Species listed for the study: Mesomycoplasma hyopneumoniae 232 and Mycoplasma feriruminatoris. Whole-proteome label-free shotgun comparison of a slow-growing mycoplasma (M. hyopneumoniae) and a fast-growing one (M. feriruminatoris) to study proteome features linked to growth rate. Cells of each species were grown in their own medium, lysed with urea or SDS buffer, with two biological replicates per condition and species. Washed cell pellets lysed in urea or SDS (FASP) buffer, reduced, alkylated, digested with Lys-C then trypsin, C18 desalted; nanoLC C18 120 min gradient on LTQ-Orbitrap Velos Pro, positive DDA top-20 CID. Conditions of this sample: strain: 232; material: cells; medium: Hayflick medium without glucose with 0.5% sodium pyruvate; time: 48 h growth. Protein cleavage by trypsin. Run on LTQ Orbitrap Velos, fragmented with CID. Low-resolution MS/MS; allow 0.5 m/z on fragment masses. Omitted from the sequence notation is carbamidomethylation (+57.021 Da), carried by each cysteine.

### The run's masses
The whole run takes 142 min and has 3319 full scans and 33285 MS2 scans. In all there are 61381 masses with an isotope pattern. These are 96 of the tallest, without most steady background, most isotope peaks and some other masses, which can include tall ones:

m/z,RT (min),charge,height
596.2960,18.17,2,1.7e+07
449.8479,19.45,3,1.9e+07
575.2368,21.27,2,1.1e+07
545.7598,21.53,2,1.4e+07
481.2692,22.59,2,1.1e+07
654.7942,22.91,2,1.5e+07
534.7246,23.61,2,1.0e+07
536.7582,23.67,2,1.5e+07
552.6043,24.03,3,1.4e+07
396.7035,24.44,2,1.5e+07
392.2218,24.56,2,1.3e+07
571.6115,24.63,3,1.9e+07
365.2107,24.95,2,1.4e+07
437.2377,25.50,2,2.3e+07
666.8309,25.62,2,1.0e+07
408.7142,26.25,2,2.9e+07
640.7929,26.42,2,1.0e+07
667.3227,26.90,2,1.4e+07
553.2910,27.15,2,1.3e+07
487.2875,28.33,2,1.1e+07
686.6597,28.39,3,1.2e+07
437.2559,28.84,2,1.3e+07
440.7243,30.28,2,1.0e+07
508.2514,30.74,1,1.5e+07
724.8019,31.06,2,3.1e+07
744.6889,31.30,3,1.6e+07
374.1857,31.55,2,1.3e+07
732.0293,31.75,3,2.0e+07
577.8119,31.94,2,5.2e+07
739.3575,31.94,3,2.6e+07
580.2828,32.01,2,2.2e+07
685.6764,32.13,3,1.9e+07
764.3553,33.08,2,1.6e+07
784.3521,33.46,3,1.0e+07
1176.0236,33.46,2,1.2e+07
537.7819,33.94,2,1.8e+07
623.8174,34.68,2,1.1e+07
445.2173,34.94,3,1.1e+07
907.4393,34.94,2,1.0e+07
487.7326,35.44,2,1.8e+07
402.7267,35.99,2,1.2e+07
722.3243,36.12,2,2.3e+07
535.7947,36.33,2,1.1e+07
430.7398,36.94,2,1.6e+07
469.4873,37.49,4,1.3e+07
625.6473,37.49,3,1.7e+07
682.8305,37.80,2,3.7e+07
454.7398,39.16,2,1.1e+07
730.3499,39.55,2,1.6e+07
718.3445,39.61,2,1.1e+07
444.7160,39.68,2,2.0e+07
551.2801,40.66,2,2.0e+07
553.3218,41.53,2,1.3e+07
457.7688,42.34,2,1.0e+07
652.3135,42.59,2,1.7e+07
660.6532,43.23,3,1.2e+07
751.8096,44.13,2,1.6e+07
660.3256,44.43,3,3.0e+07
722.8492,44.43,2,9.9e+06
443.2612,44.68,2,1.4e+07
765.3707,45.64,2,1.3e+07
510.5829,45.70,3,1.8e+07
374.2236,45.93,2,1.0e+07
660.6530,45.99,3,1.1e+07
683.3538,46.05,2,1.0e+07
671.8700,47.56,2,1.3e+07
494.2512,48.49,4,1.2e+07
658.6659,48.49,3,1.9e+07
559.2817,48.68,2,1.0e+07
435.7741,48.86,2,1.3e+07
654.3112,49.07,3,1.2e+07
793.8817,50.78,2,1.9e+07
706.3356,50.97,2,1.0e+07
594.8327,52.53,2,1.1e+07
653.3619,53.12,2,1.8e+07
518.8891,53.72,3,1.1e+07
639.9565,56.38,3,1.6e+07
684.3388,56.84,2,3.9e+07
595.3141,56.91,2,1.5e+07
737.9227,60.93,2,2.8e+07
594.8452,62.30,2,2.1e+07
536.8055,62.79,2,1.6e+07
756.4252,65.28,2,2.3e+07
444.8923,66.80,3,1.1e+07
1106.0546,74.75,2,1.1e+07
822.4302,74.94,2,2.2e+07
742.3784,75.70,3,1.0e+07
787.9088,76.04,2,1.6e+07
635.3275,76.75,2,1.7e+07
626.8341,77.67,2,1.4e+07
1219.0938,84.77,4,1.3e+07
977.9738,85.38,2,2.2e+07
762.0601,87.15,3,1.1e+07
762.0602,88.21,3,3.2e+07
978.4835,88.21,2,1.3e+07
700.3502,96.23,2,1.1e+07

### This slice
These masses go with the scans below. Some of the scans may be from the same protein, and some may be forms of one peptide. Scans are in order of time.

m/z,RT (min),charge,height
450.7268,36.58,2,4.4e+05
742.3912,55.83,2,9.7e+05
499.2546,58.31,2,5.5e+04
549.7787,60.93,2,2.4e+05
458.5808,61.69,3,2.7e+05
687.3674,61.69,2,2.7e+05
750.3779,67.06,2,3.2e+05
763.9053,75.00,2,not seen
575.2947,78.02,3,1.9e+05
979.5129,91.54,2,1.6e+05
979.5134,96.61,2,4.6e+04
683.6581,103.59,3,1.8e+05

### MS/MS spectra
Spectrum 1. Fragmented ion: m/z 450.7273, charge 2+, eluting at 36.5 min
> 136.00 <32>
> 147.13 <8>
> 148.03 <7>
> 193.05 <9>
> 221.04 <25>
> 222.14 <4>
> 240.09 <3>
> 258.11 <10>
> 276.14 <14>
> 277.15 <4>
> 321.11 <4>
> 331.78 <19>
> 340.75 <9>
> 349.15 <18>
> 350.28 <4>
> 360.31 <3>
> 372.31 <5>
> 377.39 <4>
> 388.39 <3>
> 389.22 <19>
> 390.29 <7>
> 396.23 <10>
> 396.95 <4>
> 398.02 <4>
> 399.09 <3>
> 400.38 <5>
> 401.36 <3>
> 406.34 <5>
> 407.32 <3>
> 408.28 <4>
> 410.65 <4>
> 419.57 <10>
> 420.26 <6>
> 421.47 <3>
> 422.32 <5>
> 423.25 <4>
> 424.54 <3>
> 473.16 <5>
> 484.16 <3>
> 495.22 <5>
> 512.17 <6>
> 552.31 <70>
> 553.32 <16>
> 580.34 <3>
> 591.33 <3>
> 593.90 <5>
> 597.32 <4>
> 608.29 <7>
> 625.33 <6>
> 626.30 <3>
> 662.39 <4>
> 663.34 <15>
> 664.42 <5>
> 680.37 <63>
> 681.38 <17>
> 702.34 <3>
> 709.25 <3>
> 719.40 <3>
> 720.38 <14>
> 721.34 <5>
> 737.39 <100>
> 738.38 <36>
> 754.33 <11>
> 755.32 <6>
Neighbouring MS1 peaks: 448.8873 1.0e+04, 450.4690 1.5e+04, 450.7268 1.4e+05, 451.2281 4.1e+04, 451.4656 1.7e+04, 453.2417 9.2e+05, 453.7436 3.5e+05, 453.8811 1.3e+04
Best hit: YGQYLEK 0.99
Source protein: 5'-nucleotidase (ushA, Q5ZZQ6, Mesomycoplasma hyopneumoniae)
What each peak is:
| m/z | ion |
|---|---|
| 147.13 | y1 |
| 193.05 | a2 |
| 221.04 | b2 |
| 258.11 | y2-H2O |
| 276.14 | y2 |
| 321.11 | a3 |
| 331.78 | y5-H2O²⁺ |
| 340.75 | y5²⁺ |
| 349.15 | b3 |
| 350.28 | b3 iso1 |
| 389.22 | y3 |
| 390.29 | y3 iso1 |
| 495.22 | b4-NH3 |
| 512.17 | b4 |
| 552.31 | y4 |
| 553.32 | y4 iso1 |
| 597.32 | a5 |
| 608.29 | b5-NH3 |
| 625.33 | b5 |
| 626.30 | b5 iso1 |
| 662.39 | y5-H2O |
| 663.34 | y5-NH3 |
| 664.42 | y5-NH3 iso1 |
| 680.37 | y5 |
| 681.38 | y5 iso1 |
| 719.40 | y6-H2O |
| 720.38 | y6-NH3 |
| 721.34 | y6-NH3 iso1 |
| 737.39 | y6 |
| 738.38 | y6 iso1 |
| 754.33 | b6 |
| 755.32 | b6 iso1 |

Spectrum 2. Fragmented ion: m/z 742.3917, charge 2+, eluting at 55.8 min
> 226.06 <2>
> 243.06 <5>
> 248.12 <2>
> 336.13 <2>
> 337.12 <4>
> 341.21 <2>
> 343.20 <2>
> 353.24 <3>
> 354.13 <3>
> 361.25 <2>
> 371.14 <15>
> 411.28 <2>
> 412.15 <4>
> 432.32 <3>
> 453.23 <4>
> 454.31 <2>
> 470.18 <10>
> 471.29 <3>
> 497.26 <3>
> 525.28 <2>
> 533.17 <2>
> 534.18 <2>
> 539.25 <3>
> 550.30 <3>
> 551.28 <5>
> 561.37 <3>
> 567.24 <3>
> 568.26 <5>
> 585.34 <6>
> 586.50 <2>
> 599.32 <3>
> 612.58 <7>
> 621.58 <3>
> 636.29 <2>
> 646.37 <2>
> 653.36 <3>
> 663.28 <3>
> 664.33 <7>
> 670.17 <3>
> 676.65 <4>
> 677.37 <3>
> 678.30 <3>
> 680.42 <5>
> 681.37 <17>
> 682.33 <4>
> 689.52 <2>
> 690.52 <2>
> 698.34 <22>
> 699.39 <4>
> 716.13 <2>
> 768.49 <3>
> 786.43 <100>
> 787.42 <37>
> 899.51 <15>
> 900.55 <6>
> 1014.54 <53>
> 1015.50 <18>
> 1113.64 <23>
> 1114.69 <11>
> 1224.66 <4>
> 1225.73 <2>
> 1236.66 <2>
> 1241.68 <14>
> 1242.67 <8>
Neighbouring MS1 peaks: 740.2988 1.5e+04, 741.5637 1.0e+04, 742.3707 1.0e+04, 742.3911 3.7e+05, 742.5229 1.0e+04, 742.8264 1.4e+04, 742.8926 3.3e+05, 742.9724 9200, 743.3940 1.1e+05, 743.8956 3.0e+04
Best hit: NQQVDIPQEALTK 0.99
Source protein: 5'-nucleotidase (ushA, Q5ZZQ6, Mesomycoplasma hyopneumoniae)
What each peak is:
| m/z | ion |
|---|---|
| 226.06 | b2-NH3 |
| 243.06 | b2 |
| 248.12 | y2 |
| 353.24 | b3-H2O |
| 354.13 | b3-NH3 |
| 361.25 | y3 |
| 371.14 | b3 |
| 432.32 | y4 |
| 453.23 | b4-NH3 |
| 470.18 | b4 |
| 471.29 | b4 iso1 |
| 561.37 | y5 |
| 567.24 | b5-H2O |
| 568.26 | b5-NH3 |
| 585.34 | b5 |
| 586.50 | b5 iso1 |
| 680.42 | b6-H2O |
| 681.37 | b6-NH3 |
| 682.33 | b6-NH3 iso1 |
| 689.52 | y6 |
| 698.34 | b6 |
| 699.39 | b6 iso1 |
| 768.49 | y7-H2O |
| 786.43 | y7 |
| 787.42 | y7 iso1 |
| 899.51 | y8 |
| 900.55 | y8 iso1 |
| 1014.54 | y9 |
| 1015.50 | y9 iso1 |
| 1113.64 | y10 |
| 1114.69 | y10 iso1 |
| 1224.66 | y11-NH3 |
| 1225.73 | y11-NH3 iso1 |
| 1236.66 | b11 |
| 1241.68 | y11 |
| 1242.67 | y11 iso1 |

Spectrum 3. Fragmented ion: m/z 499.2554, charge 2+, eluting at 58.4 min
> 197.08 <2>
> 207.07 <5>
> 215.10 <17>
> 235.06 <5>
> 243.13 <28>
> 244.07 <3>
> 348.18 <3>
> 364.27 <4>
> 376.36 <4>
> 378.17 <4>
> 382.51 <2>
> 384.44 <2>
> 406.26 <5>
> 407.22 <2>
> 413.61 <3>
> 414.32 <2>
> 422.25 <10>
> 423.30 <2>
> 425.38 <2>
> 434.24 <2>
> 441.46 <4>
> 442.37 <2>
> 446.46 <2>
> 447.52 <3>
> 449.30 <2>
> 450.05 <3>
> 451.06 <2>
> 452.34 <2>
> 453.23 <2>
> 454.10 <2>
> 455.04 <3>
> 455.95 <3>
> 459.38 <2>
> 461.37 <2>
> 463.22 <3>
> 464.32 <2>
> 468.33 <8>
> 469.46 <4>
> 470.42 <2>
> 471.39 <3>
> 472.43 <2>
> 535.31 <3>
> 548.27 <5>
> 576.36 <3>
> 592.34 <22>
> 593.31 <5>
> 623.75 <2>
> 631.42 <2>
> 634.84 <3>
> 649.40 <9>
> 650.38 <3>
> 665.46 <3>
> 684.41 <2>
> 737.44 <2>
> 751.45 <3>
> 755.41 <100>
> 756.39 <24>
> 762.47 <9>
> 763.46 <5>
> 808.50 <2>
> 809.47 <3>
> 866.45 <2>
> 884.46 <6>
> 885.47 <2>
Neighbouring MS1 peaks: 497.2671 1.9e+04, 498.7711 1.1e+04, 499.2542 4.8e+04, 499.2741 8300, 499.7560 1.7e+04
Best hit: LEYGLSMGK 0.99
Source protein: 5'-nucleotidase (ushA, Q5ZZQ6, Mesomycoplasma hyopneumoniae)
What each peak is:
| m/z | ion |
|---|---|
| 215.10 | a2 |
| 243.13 | b2 |
| 406.26 | b3 |
| 422.25 | y4 |
| 423.30 | y4 iso1 |
| 463.22 | b4 |
| 535.31 | y5 |
| 576.36 | b5 |
| 592.34 | y6 |
| 593.31 | y6 iso1 |
| 737.44 | y7-H2O |
| 755.41 | y7 |
| 756.39 | y7 iso1 |
| 866.45 | y8-H2O |
| 884.46 | y8 |
| 885.47 | y8 iso1 |

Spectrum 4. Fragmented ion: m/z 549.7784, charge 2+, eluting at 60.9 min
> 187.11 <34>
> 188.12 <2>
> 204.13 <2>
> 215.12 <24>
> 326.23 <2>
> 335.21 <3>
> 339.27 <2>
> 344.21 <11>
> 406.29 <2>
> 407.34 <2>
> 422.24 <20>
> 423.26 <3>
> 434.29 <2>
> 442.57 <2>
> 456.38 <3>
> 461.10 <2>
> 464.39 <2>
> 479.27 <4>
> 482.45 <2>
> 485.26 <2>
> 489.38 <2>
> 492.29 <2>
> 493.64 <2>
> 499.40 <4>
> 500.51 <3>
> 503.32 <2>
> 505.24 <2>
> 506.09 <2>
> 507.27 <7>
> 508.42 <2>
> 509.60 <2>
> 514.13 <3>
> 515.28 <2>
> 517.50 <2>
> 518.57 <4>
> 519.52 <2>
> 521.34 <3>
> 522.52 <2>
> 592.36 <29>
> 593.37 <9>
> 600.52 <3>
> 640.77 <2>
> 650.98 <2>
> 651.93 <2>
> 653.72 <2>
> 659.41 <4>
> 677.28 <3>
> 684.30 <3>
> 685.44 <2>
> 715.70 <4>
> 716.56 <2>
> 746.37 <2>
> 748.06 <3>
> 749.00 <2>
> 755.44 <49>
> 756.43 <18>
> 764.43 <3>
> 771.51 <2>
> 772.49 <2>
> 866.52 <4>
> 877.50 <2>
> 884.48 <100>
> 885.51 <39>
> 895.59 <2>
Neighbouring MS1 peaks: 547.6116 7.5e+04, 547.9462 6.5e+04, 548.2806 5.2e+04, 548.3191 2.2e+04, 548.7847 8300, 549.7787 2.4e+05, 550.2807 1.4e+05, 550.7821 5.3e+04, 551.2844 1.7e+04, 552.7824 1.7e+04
Compared with scan 3, this peptide measures about 101.05 Da heavier. Shared peaks include scan 3's y4, y6, y7 and y8. Shifted by that mass: scan 3's b2 to 344.21 (b3 here), b3 to 507.27 (b4 here), b5 to 677.28 (b6 here).
Best hit: TLEYGLSMGK 0.99
Source protein: 5'-nucleotidase (ushA, Q5ZZQ6, Mesomycoplasma hyopneumoniae)
What each peak is:
| m/z | ion |
|---|---|
| 187.11 | a2 |
| 204.13 | y2 |
| 215.12 | b2 |
| 335.21 | y3 |
| 344.21 | b3 |
| 422.24 | y4 |
| 423.26 | y4 iso1 |
| 479.27 | a4 |
| 489.38 | b4-H2O |
| 499.40 | y9²⁺ |
| 507.27 | b4 |
| 508.42 | b4 iso1 |
| 592.36 | y6 |
| 593.37 | y6 iso1 |
| 659.41 | b6-H2O |
| 677.28 | b6 |
| 746.37 | b7-H2O |
| 755.44 | y7 |
| 756.43 | y7 iso1 |
| 764.43 | b7 |
| 866.52 | y8-H2O |
| 877.50 | b8-H2O |
| 884.48 | y8 |
| 885.51 | y8 iso1 |

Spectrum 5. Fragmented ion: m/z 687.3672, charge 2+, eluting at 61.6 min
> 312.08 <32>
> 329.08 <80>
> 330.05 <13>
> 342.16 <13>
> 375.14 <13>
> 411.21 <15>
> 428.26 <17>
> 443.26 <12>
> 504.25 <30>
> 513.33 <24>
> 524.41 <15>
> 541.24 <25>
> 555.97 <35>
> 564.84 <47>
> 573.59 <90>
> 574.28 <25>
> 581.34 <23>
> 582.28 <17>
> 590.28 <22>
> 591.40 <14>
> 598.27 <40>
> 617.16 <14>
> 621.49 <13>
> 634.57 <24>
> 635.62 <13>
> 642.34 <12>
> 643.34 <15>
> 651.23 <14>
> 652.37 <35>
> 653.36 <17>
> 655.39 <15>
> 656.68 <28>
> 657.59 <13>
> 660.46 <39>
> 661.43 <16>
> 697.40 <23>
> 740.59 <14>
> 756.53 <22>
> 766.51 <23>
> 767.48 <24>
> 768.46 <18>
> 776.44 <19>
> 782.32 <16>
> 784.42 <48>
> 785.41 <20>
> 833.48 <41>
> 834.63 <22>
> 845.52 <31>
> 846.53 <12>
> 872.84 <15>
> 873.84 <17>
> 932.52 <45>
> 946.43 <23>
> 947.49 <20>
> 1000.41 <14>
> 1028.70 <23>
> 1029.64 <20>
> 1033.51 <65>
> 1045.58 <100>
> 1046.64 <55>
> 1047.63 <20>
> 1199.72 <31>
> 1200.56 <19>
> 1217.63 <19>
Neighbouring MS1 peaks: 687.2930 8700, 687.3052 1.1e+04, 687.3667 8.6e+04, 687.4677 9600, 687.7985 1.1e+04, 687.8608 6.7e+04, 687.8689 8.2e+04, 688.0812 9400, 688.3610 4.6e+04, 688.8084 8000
Best hit: RGDVLGVSPFGNR 0.99
Source protein: 5'-nucleotidase (ushA, Q5ZZQ6, Mesomycoplasma hyopneumoniae)
What each peak is:
| m/z | ion |
|---|---|
| 312.08 | b3-NH3 |
| 329.08 | b3 |
| 411.21 | b4-NH3 |
| 428.26 | b4 |
| 513.33 | a5 |
| 541.24 | b5 |
| 590.28 | y5 |
| 598.27 | b6 |
| 697.40 | b7 |
| 776.44 | y7 |
| 784.42 | b8 |
| 785.41 | b8 iso1 |
| 833.48 | y8 |
| 834.63 | y8 iso1 |
| 946.43 | y9 |
| 1045.58 | y10 |
| 1046.64 | y10 iso1 |
| 1199.72 | b12 |
| 1217.63 | y12 |

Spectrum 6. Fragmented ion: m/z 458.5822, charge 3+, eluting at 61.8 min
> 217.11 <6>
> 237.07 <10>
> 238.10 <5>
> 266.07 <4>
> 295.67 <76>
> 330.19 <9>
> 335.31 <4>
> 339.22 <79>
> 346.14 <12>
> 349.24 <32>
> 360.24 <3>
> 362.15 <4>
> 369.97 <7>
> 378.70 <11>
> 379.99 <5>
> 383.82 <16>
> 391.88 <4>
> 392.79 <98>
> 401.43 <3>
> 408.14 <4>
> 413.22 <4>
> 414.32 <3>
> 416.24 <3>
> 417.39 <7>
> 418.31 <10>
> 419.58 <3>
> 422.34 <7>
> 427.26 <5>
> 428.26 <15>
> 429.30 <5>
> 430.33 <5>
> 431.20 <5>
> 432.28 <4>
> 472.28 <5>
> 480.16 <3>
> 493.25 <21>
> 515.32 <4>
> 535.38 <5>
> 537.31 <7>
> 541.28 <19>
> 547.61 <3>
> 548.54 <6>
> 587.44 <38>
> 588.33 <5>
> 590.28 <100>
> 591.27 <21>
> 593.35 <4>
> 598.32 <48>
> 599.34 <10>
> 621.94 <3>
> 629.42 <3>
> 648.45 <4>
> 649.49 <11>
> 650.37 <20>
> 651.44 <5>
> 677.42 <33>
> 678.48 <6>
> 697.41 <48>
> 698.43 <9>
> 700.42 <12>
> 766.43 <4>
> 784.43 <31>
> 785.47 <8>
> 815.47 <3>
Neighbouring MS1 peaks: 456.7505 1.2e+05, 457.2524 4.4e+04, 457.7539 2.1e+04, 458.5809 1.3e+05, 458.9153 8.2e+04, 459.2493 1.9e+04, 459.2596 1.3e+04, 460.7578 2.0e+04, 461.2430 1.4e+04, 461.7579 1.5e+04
Same neutral mass as scan 5, in a different charge state and at about the same time. Shared peaks include scan 5's b4, b5, b6, b7, b8 and y5.
Best hit: RGDVLGVSPFGNR 0.99
Source protein: 5'-nucleotidase (ushA, Q5ZZQ6, Mesomycoplasma hyopneumoniae)
What each peak is:
| m/z | ion |
|---|---|
| 295.67 | y5²⁺ |
| 330.19 | y6-H2O²⁺ |
| 339.22 | y6²⁺ |
| 346.14 | y3 |
| 349.24 | b7²⁺ |
| 383.82 | b8-H2O²⁺ |
| 392.79 | b8²⁺ |
| 417.39 | y8²⁺ |
| 428.26 | b4 |
| 429.30 | b4 iso1 |
| 493.25 | y4 |
| 541.28 | b5 |
| 590.28 | y5 |
| 591.27 | y5 iso1 |
| 598.32 | b6 |
| 599.34 | b6 iso1 |
| 677.42 | y6 |
| 678.48 | y6 iso1 |
| 697.41 | b7 |
| 698.43 | b7 iso1 |
| 766.43 | b8-H2O |
| 784.43 | b8 |
| 785.47 | b8 iso1 |

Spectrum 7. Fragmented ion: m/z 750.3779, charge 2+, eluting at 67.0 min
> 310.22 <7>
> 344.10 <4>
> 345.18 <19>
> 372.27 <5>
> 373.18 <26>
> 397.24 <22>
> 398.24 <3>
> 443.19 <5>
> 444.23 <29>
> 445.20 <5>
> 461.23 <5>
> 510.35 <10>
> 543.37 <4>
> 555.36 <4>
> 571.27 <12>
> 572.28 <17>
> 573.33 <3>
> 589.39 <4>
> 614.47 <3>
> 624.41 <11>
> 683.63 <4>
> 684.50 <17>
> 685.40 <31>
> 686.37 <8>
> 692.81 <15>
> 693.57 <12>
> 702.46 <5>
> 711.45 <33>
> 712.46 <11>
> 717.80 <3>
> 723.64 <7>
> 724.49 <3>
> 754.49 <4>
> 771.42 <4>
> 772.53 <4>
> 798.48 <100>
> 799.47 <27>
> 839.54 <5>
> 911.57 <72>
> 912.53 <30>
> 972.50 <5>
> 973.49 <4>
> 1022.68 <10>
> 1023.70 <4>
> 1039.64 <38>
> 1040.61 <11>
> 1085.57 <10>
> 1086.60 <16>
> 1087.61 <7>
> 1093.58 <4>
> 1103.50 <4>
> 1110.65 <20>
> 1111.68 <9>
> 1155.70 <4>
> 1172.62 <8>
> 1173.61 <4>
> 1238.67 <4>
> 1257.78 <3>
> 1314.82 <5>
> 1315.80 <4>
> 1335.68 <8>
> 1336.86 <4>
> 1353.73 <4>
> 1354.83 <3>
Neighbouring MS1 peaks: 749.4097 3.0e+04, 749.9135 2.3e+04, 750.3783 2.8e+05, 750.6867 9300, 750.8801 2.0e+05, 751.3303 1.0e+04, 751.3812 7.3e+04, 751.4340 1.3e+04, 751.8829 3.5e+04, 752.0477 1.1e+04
Best hit: QGGFAQLSSNISYK 0.99
Source protein: 5'-nucleotidase (ushA, Q5ZZQ6, Mesomycoplasma hyopneumoniae)
What each peak is:
| m/z | ion |
|---|---|
| 310.22 | y2 |
| 372.27 | b4-H2O |
| 373.18 | b4-NH3 |
| 397.24 | y3 |
| 398.24 | y3 iso1 |
| 443.19 | b5-H2O |
| 444.23 | b5-NH3 |
| 445.20 | b5-NH3 iso1 |
| 461.23 | b5 |
| 510.35 | y4 |
| 571.27 | b6-H2O |
| 572.28 | b6-NH3 |
| 573.33 | b6-NH3 iso1 |
| 589.39 | b6 |
| 624.41 | y5 |
| 684.50 | b7-H2O |
| 685.40 | b7-NH3 |
| 686.37 | b7-NH3 iso1 |
| 702.46 | b7 |
| 711.45 | y6 |
| 712.46 | y6 iso1 |
| 771.42 | b8-H2O |
| 798.48 | y7 |
| 799.47 | y7 iso1 |
| 911.57 | y8 |
| 912.53 | y8 iso1 |
| 972.50 | b10-H2O |
| 1022.68 | y9-NH3 |
| 1023.70 | y9-NH3 iso1 |
| 1039.64 | y9 |
| 1040.61 | y9 iso1 |
| 1085.57 | b11-H2O |
| 1086.60 | b11-NH3 |
| 1087.61 | b11-NH3 iso1 |
| 1093.58 | y10-NH3 |
| 1103.50 | b11 |
| 1110.65 | y10 |
| 1111.68 | y10 iso1 |
| 1172.62 | b12-H2O |
| 1257.78 | y11 |
| 1314.82 | y12 |
| 1315.80 | y12 iso1 |
| 1335.68 | b13-H2O |
| 1336.86 | b13-H2O iso1 |

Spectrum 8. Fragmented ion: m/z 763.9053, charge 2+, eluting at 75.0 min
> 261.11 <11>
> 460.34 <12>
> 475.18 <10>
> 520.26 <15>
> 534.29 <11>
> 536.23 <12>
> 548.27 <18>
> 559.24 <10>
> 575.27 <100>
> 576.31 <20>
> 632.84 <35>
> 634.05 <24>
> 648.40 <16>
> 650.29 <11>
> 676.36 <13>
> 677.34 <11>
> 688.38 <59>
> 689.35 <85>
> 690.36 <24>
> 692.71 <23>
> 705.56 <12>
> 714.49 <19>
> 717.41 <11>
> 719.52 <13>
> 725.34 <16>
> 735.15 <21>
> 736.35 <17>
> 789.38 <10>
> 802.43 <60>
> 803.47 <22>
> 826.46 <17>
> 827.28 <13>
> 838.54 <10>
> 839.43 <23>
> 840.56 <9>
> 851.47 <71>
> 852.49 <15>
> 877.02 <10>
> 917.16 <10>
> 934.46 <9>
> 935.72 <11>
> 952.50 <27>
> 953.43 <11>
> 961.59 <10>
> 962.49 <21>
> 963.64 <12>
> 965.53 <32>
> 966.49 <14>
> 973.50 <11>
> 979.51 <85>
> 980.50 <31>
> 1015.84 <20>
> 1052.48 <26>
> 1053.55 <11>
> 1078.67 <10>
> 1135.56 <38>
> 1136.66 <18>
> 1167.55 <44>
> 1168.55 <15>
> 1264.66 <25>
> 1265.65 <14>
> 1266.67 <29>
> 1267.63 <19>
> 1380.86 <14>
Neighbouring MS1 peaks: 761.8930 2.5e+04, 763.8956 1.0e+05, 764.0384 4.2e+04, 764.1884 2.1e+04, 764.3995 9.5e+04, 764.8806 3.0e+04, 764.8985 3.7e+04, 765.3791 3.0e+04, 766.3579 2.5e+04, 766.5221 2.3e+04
Best hit: VYEGVQYIDSLIK 0.85
What each peak is:
| m/z | ion |
|---|---|
| 460.34 | y4 |
| 520.26 | a5 |
| 548.27 | b5 |
| 575.27 | y5 |
| 576.31 | y5 iso1 |
| 632.84 | y11²⁺ |
| 676.36 | b6 |
| 688.38 | y6 |
| 714.49 | y12²⁺ |
| 839.43 | b7 |
| 840.56 | b7 iso1 |
| 851.47 | y7 |
| 852.49 | y7 iso1 |
| 934.46 | b8-H2O |
| 952.50 | b8 |
| 953.43 | b8 iso1 |
| 962.49 | y8-NH3 |
| 963.64 | y8-NH3 iso1 |
| 979.51 | y8 |
| 980.50 | y8 iso1 |
| 1078.67 | y9 |
| 1135.56 | y10 |
| 1136.66 | y10 iso1 |
| 1264.66 | y11 |
| 1265.65 | y11 iso1 |

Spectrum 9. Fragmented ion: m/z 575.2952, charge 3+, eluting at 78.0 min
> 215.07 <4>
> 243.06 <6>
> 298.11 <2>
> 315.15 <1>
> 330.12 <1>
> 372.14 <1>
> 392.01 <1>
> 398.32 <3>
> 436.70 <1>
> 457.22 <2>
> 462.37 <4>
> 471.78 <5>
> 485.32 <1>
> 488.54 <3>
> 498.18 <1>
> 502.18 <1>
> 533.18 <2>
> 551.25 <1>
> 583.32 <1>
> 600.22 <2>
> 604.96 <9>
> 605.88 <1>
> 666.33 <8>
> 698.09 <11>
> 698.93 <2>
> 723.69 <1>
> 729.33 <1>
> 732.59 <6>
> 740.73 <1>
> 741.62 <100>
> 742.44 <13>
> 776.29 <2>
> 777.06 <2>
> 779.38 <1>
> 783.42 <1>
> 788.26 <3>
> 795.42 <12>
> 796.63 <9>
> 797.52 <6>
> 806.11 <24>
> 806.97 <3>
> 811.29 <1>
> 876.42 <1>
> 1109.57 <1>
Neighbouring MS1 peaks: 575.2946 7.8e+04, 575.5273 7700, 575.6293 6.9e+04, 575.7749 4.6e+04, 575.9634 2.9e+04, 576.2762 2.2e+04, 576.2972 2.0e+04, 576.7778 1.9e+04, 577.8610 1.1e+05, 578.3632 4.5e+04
Best hit: IESWVWKPDTTSFK 0.99
Source protein: 5'-nucleotidase (ushA, Q5ZZQ6, Mesomycoplasma hyopneumoniae)
What each peak is:
| m/z | ion |
|---|---|
| 215.07 | a2 |
| 243.06 | b2 |
| 398.32 | y7²⁺ |
| 462.37 | y8²⁺ |
| 604.96 | y10²⁺ |
| 698.09 | y11²⁺ or y6 |
| 741.62 | y12²⁺ |
| 795.42 | y7 |
| 806.11 | y13²⁺ |

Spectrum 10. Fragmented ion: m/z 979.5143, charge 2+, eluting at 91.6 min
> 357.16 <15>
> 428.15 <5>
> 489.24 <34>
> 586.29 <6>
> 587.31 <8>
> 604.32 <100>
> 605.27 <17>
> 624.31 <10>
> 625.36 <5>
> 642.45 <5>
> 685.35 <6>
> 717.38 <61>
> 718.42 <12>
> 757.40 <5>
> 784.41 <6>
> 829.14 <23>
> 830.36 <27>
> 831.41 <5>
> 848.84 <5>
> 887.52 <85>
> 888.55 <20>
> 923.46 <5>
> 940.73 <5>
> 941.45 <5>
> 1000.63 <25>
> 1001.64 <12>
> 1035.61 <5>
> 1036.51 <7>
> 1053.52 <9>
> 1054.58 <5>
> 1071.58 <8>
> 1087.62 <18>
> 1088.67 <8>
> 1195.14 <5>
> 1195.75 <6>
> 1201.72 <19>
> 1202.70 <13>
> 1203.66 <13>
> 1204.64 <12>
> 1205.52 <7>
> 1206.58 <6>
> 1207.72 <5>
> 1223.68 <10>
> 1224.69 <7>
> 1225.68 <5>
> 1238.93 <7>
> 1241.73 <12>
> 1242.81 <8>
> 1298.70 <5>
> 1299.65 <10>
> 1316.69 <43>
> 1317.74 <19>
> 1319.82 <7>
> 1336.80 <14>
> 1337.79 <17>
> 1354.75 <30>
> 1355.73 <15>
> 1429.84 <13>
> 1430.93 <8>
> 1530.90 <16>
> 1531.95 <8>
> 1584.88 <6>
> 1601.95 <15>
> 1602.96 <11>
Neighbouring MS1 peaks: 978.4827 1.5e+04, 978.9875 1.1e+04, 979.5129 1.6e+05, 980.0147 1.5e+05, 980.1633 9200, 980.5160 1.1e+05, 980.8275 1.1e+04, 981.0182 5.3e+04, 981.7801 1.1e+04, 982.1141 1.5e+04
Best hit: NEIATLDNSLGLIN[Deamidated]GGSLR 0.98
Source protein: 5'-nucleotidase (ushA, Q5ZZQ6, Mesomycoplasma hyopneumoniae)
What each peak is:
| m/z | ion |
|---|---|
| 357.16 | b3 |
| 428.15 | b4 |
| 489.24 | y5 |
| 586.29 | y6-H2O |
| 587.31 | y6-NH3 |
| 604.32 | y6 |
| 605.27 | y6 iso1 |
| 624.31 | b6-H2O |
| 642.45 | b6 |
| 717.38 | y7 |
| 718.42 | y7 iso1 |
| 757.40 | b7 |
| 830.36 | y8 |
| 831.41 | y8 iso1 |
| 887.52 | y9 |
| 888.55 | y9 iso1 |
| 941.45 | b9-NH3 |
| 1000.63 | y10 |
| 1001.64 | y10 iso1 |
| 1053.52 | b10-H2O |
| 1071.58 | b10 |
| 1087.62 | y11 |
| 1088.67 | y11 iso1 |
| 1201.72 | y12 |
| 1202.70 | y12 iso1 |
| 1223.68 | b12-H2O |
| 1241.73 | b12 |
| 1242.81 | b12 iso1 |
| 1298.70 | y13-H2O |
| 1299.65 | y13-NH3 |
| 1316.69 | y13 |
| 1317.74 | y13 iso1 |
| 1336.80 | b13-H2O |
| 1337.79 | b13-NH3 |
| 1354.75 | b13 |
| 1355.73 | b13 iso1 |
| 1429.84 | y14 |
| 1430.93 | y14 iso1 |
| 1530.90 | y15 |
| 1531.95 | y15 iso1 |
| 1584.88 | y16-NH3 |
| 1601.95 | y16 |
| 1602.96 | y16 iso1 |

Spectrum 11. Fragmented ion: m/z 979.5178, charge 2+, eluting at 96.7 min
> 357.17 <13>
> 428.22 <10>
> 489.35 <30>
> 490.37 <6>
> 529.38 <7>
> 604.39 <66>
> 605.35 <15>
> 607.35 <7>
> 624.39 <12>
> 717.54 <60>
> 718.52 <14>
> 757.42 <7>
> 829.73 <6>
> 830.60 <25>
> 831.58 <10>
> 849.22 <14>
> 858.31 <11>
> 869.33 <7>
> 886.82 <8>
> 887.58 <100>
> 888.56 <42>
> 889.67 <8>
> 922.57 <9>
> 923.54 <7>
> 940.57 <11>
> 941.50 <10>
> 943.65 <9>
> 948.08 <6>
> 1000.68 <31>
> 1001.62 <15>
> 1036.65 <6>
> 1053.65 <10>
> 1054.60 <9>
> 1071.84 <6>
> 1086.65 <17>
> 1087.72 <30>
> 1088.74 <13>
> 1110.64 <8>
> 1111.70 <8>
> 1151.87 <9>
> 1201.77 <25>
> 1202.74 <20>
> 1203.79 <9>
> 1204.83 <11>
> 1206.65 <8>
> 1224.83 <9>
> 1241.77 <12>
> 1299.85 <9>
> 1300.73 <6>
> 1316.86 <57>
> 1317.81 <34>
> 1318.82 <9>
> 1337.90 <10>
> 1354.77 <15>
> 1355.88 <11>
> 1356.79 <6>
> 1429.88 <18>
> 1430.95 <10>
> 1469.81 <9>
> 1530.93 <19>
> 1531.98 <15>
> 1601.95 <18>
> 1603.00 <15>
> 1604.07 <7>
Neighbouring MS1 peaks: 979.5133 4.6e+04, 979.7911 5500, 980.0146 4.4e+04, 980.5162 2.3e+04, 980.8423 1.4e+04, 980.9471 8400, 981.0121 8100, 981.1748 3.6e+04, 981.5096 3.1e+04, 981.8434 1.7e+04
Same precursor as scan 10, but 5 min later. Recurring here: that scan's y9, y10, y11, y12, y13, y14, y15 and y16.
Best hit: NEIATLDNSLGLIN[Deamidated]GGSLR 0.98
Source protein: 5'-nucleotidase (ushA, Q5ZZQ6, Mesomycoplasma hyopneumoniae)
What each peak is:
| m/z | ion |
|---|---|
| 357.17 | b3 |
| 428.22 | b4 |
| 489.35 | y5 |
| 490.37 | y5 iso1 |
| 529.38 | b5 |
| 604.39 | y6 |
| 605.35 | y6 iso1 |
| 624.39 | b6-H2O |
| 717.54 | y7 |
| 718.52 | y7 iso1 |
| 757.42 | b7 |
| 830.60 | y8 |
| 831.58 | y8 iso1 |
| 849.22 | y17-H2O²⁺ |
| 858.31 | y17²⁺ |
| 887.58 | y9 |
| 888.56 | y9 iso1 |
| 922.57 | y18²⁺ |
| 940.57 | b9-H2O |
| 1000.68 | y10 |
| 1001.62 | y10 iso1 |
| 1053.65 | b10-H2O |
| 1087.72 | y11 |
| 1088.74 | y11 iso1 |
| 1110.64 | b11-H2O |
| 1111.70 | b11-NH3 |
| 1201.77 | y12 |
| 1202.74 | y12 iso1 |
| 1241.77 | b12 |
| 1299.85 | y13-NH3 |
| 1300.73 | y13-NH3 iso1 |
| 1316.86 | y13 |
| 1317.81 | y13 iso1 |
| 1354.77 | b13 |
| 1355.88 | b13 iso1 |
| 1429.88 | y14 |
| 1430.95 | y14 iso1 |
| 1469.81 | b14 |
| 1530.93 | y15 |
| 1531.98 | y15 iso1 |
| 1601.95 | y16 |
| 1603.00 | y16 iso1 |

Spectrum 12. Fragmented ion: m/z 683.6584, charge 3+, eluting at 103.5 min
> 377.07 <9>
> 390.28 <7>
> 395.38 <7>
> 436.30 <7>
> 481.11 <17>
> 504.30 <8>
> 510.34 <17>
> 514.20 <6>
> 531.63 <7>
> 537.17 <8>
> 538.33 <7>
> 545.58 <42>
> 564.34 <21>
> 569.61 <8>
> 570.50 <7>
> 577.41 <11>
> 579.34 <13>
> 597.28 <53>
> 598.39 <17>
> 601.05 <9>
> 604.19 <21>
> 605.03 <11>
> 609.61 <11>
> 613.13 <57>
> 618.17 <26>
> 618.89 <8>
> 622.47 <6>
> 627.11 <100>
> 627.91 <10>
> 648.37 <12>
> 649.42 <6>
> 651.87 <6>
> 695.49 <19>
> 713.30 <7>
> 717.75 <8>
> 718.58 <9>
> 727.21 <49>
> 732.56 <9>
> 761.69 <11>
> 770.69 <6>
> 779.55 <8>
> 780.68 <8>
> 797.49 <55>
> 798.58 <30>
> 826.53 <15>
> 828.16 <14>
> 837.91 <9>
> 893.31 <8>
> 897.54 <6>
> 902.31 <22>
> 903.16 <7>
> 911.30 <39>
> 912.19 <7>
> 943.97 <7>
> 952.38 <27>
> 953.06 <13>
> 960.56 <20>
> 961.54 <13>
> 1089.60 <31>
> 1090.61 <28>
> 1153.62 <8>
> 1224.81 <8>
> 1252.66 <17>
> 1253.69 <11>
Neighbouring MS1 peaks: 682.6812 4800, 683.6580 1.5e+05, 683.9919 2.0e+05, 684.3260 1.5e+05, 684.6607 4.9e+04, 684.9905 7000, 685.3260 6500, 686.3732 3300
Best hit: DLFAHTFQEYLSSDFTK 0.99
Source protein: 5'-nucleotidase (ushA, Q5ZZQ6, Mesomycoplasma hyopneumoniae)
What each peak is:
| m/z | ion |
|---|---|
| 395.38 | y3 |
| 481.11 | y8²⁺ or b8²⁺ |
| 510.34 | y4 |
| 545.58 | y9²⁺ or b9²⁺ |
| 579.34 | y5-H2O |
| 597.28 | y5 |
| 598.39 | y5 iso1 |
| 609.61 | y10²⁺ |
| 627.11 | b10²⁺ |
| 727.21 | b12²⁺ |
| 770.69 | b13²⁺ |
| 779.55 | y7-H2O |
| 797.49 | y7 |
| 798.58 | y7 iso1 |
| 828.16 | b14²⁺ |
| 911.30 | y15²⁺ |
| 952.38 | b16²⁺ |
| 960.56 | y8 or b8 |
| 1089.60 | y9 or b9 |
| 1252.66 | b10 |
| 1253.69 | b10 iso1 |

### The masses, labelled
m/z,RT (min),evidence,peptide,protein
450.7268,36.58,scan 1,YGQYLEK,ushA
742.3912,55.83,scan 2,NQQVDIPQEALTK,ushA
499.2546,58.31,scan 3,LEYGLSMGK,ushA
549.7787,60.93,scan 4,TLEYGLSMGK,ushA
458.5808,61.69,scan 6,RGDVLGVSPFGNR,ushA
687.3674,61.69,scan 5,RGDVLGVSPFGNR,ushA
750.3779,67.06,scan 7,QGGFAQLSSNISYK,ushA
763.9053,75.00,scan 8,VYEGVQYIDSLIK,-
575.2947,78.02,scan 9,IESWVWKPDTTSFK,ushA
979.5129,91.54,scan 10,NEIATLDNSLGLIN[Deamidated]GGSLR,ushA
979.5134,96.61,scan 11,NEIATLDNSLGLIN[Deamidated]GGSLR,ushA
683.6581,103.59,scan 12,DLFAHTFQEYLSSDFTK,ushA

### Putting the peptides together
- Scans 1, 2, 3, 4, 5, 6, 7, 9, 10, 11 and 12: 9 peptides of 5'-nucleotidase (ushA, Q5ZZQ6, Mesomycoplasma hyopneumoniae). These scans cover residues 508-526, 536-548, 562-585, 598-611, 665-671 and 680-709 of its 714 residues.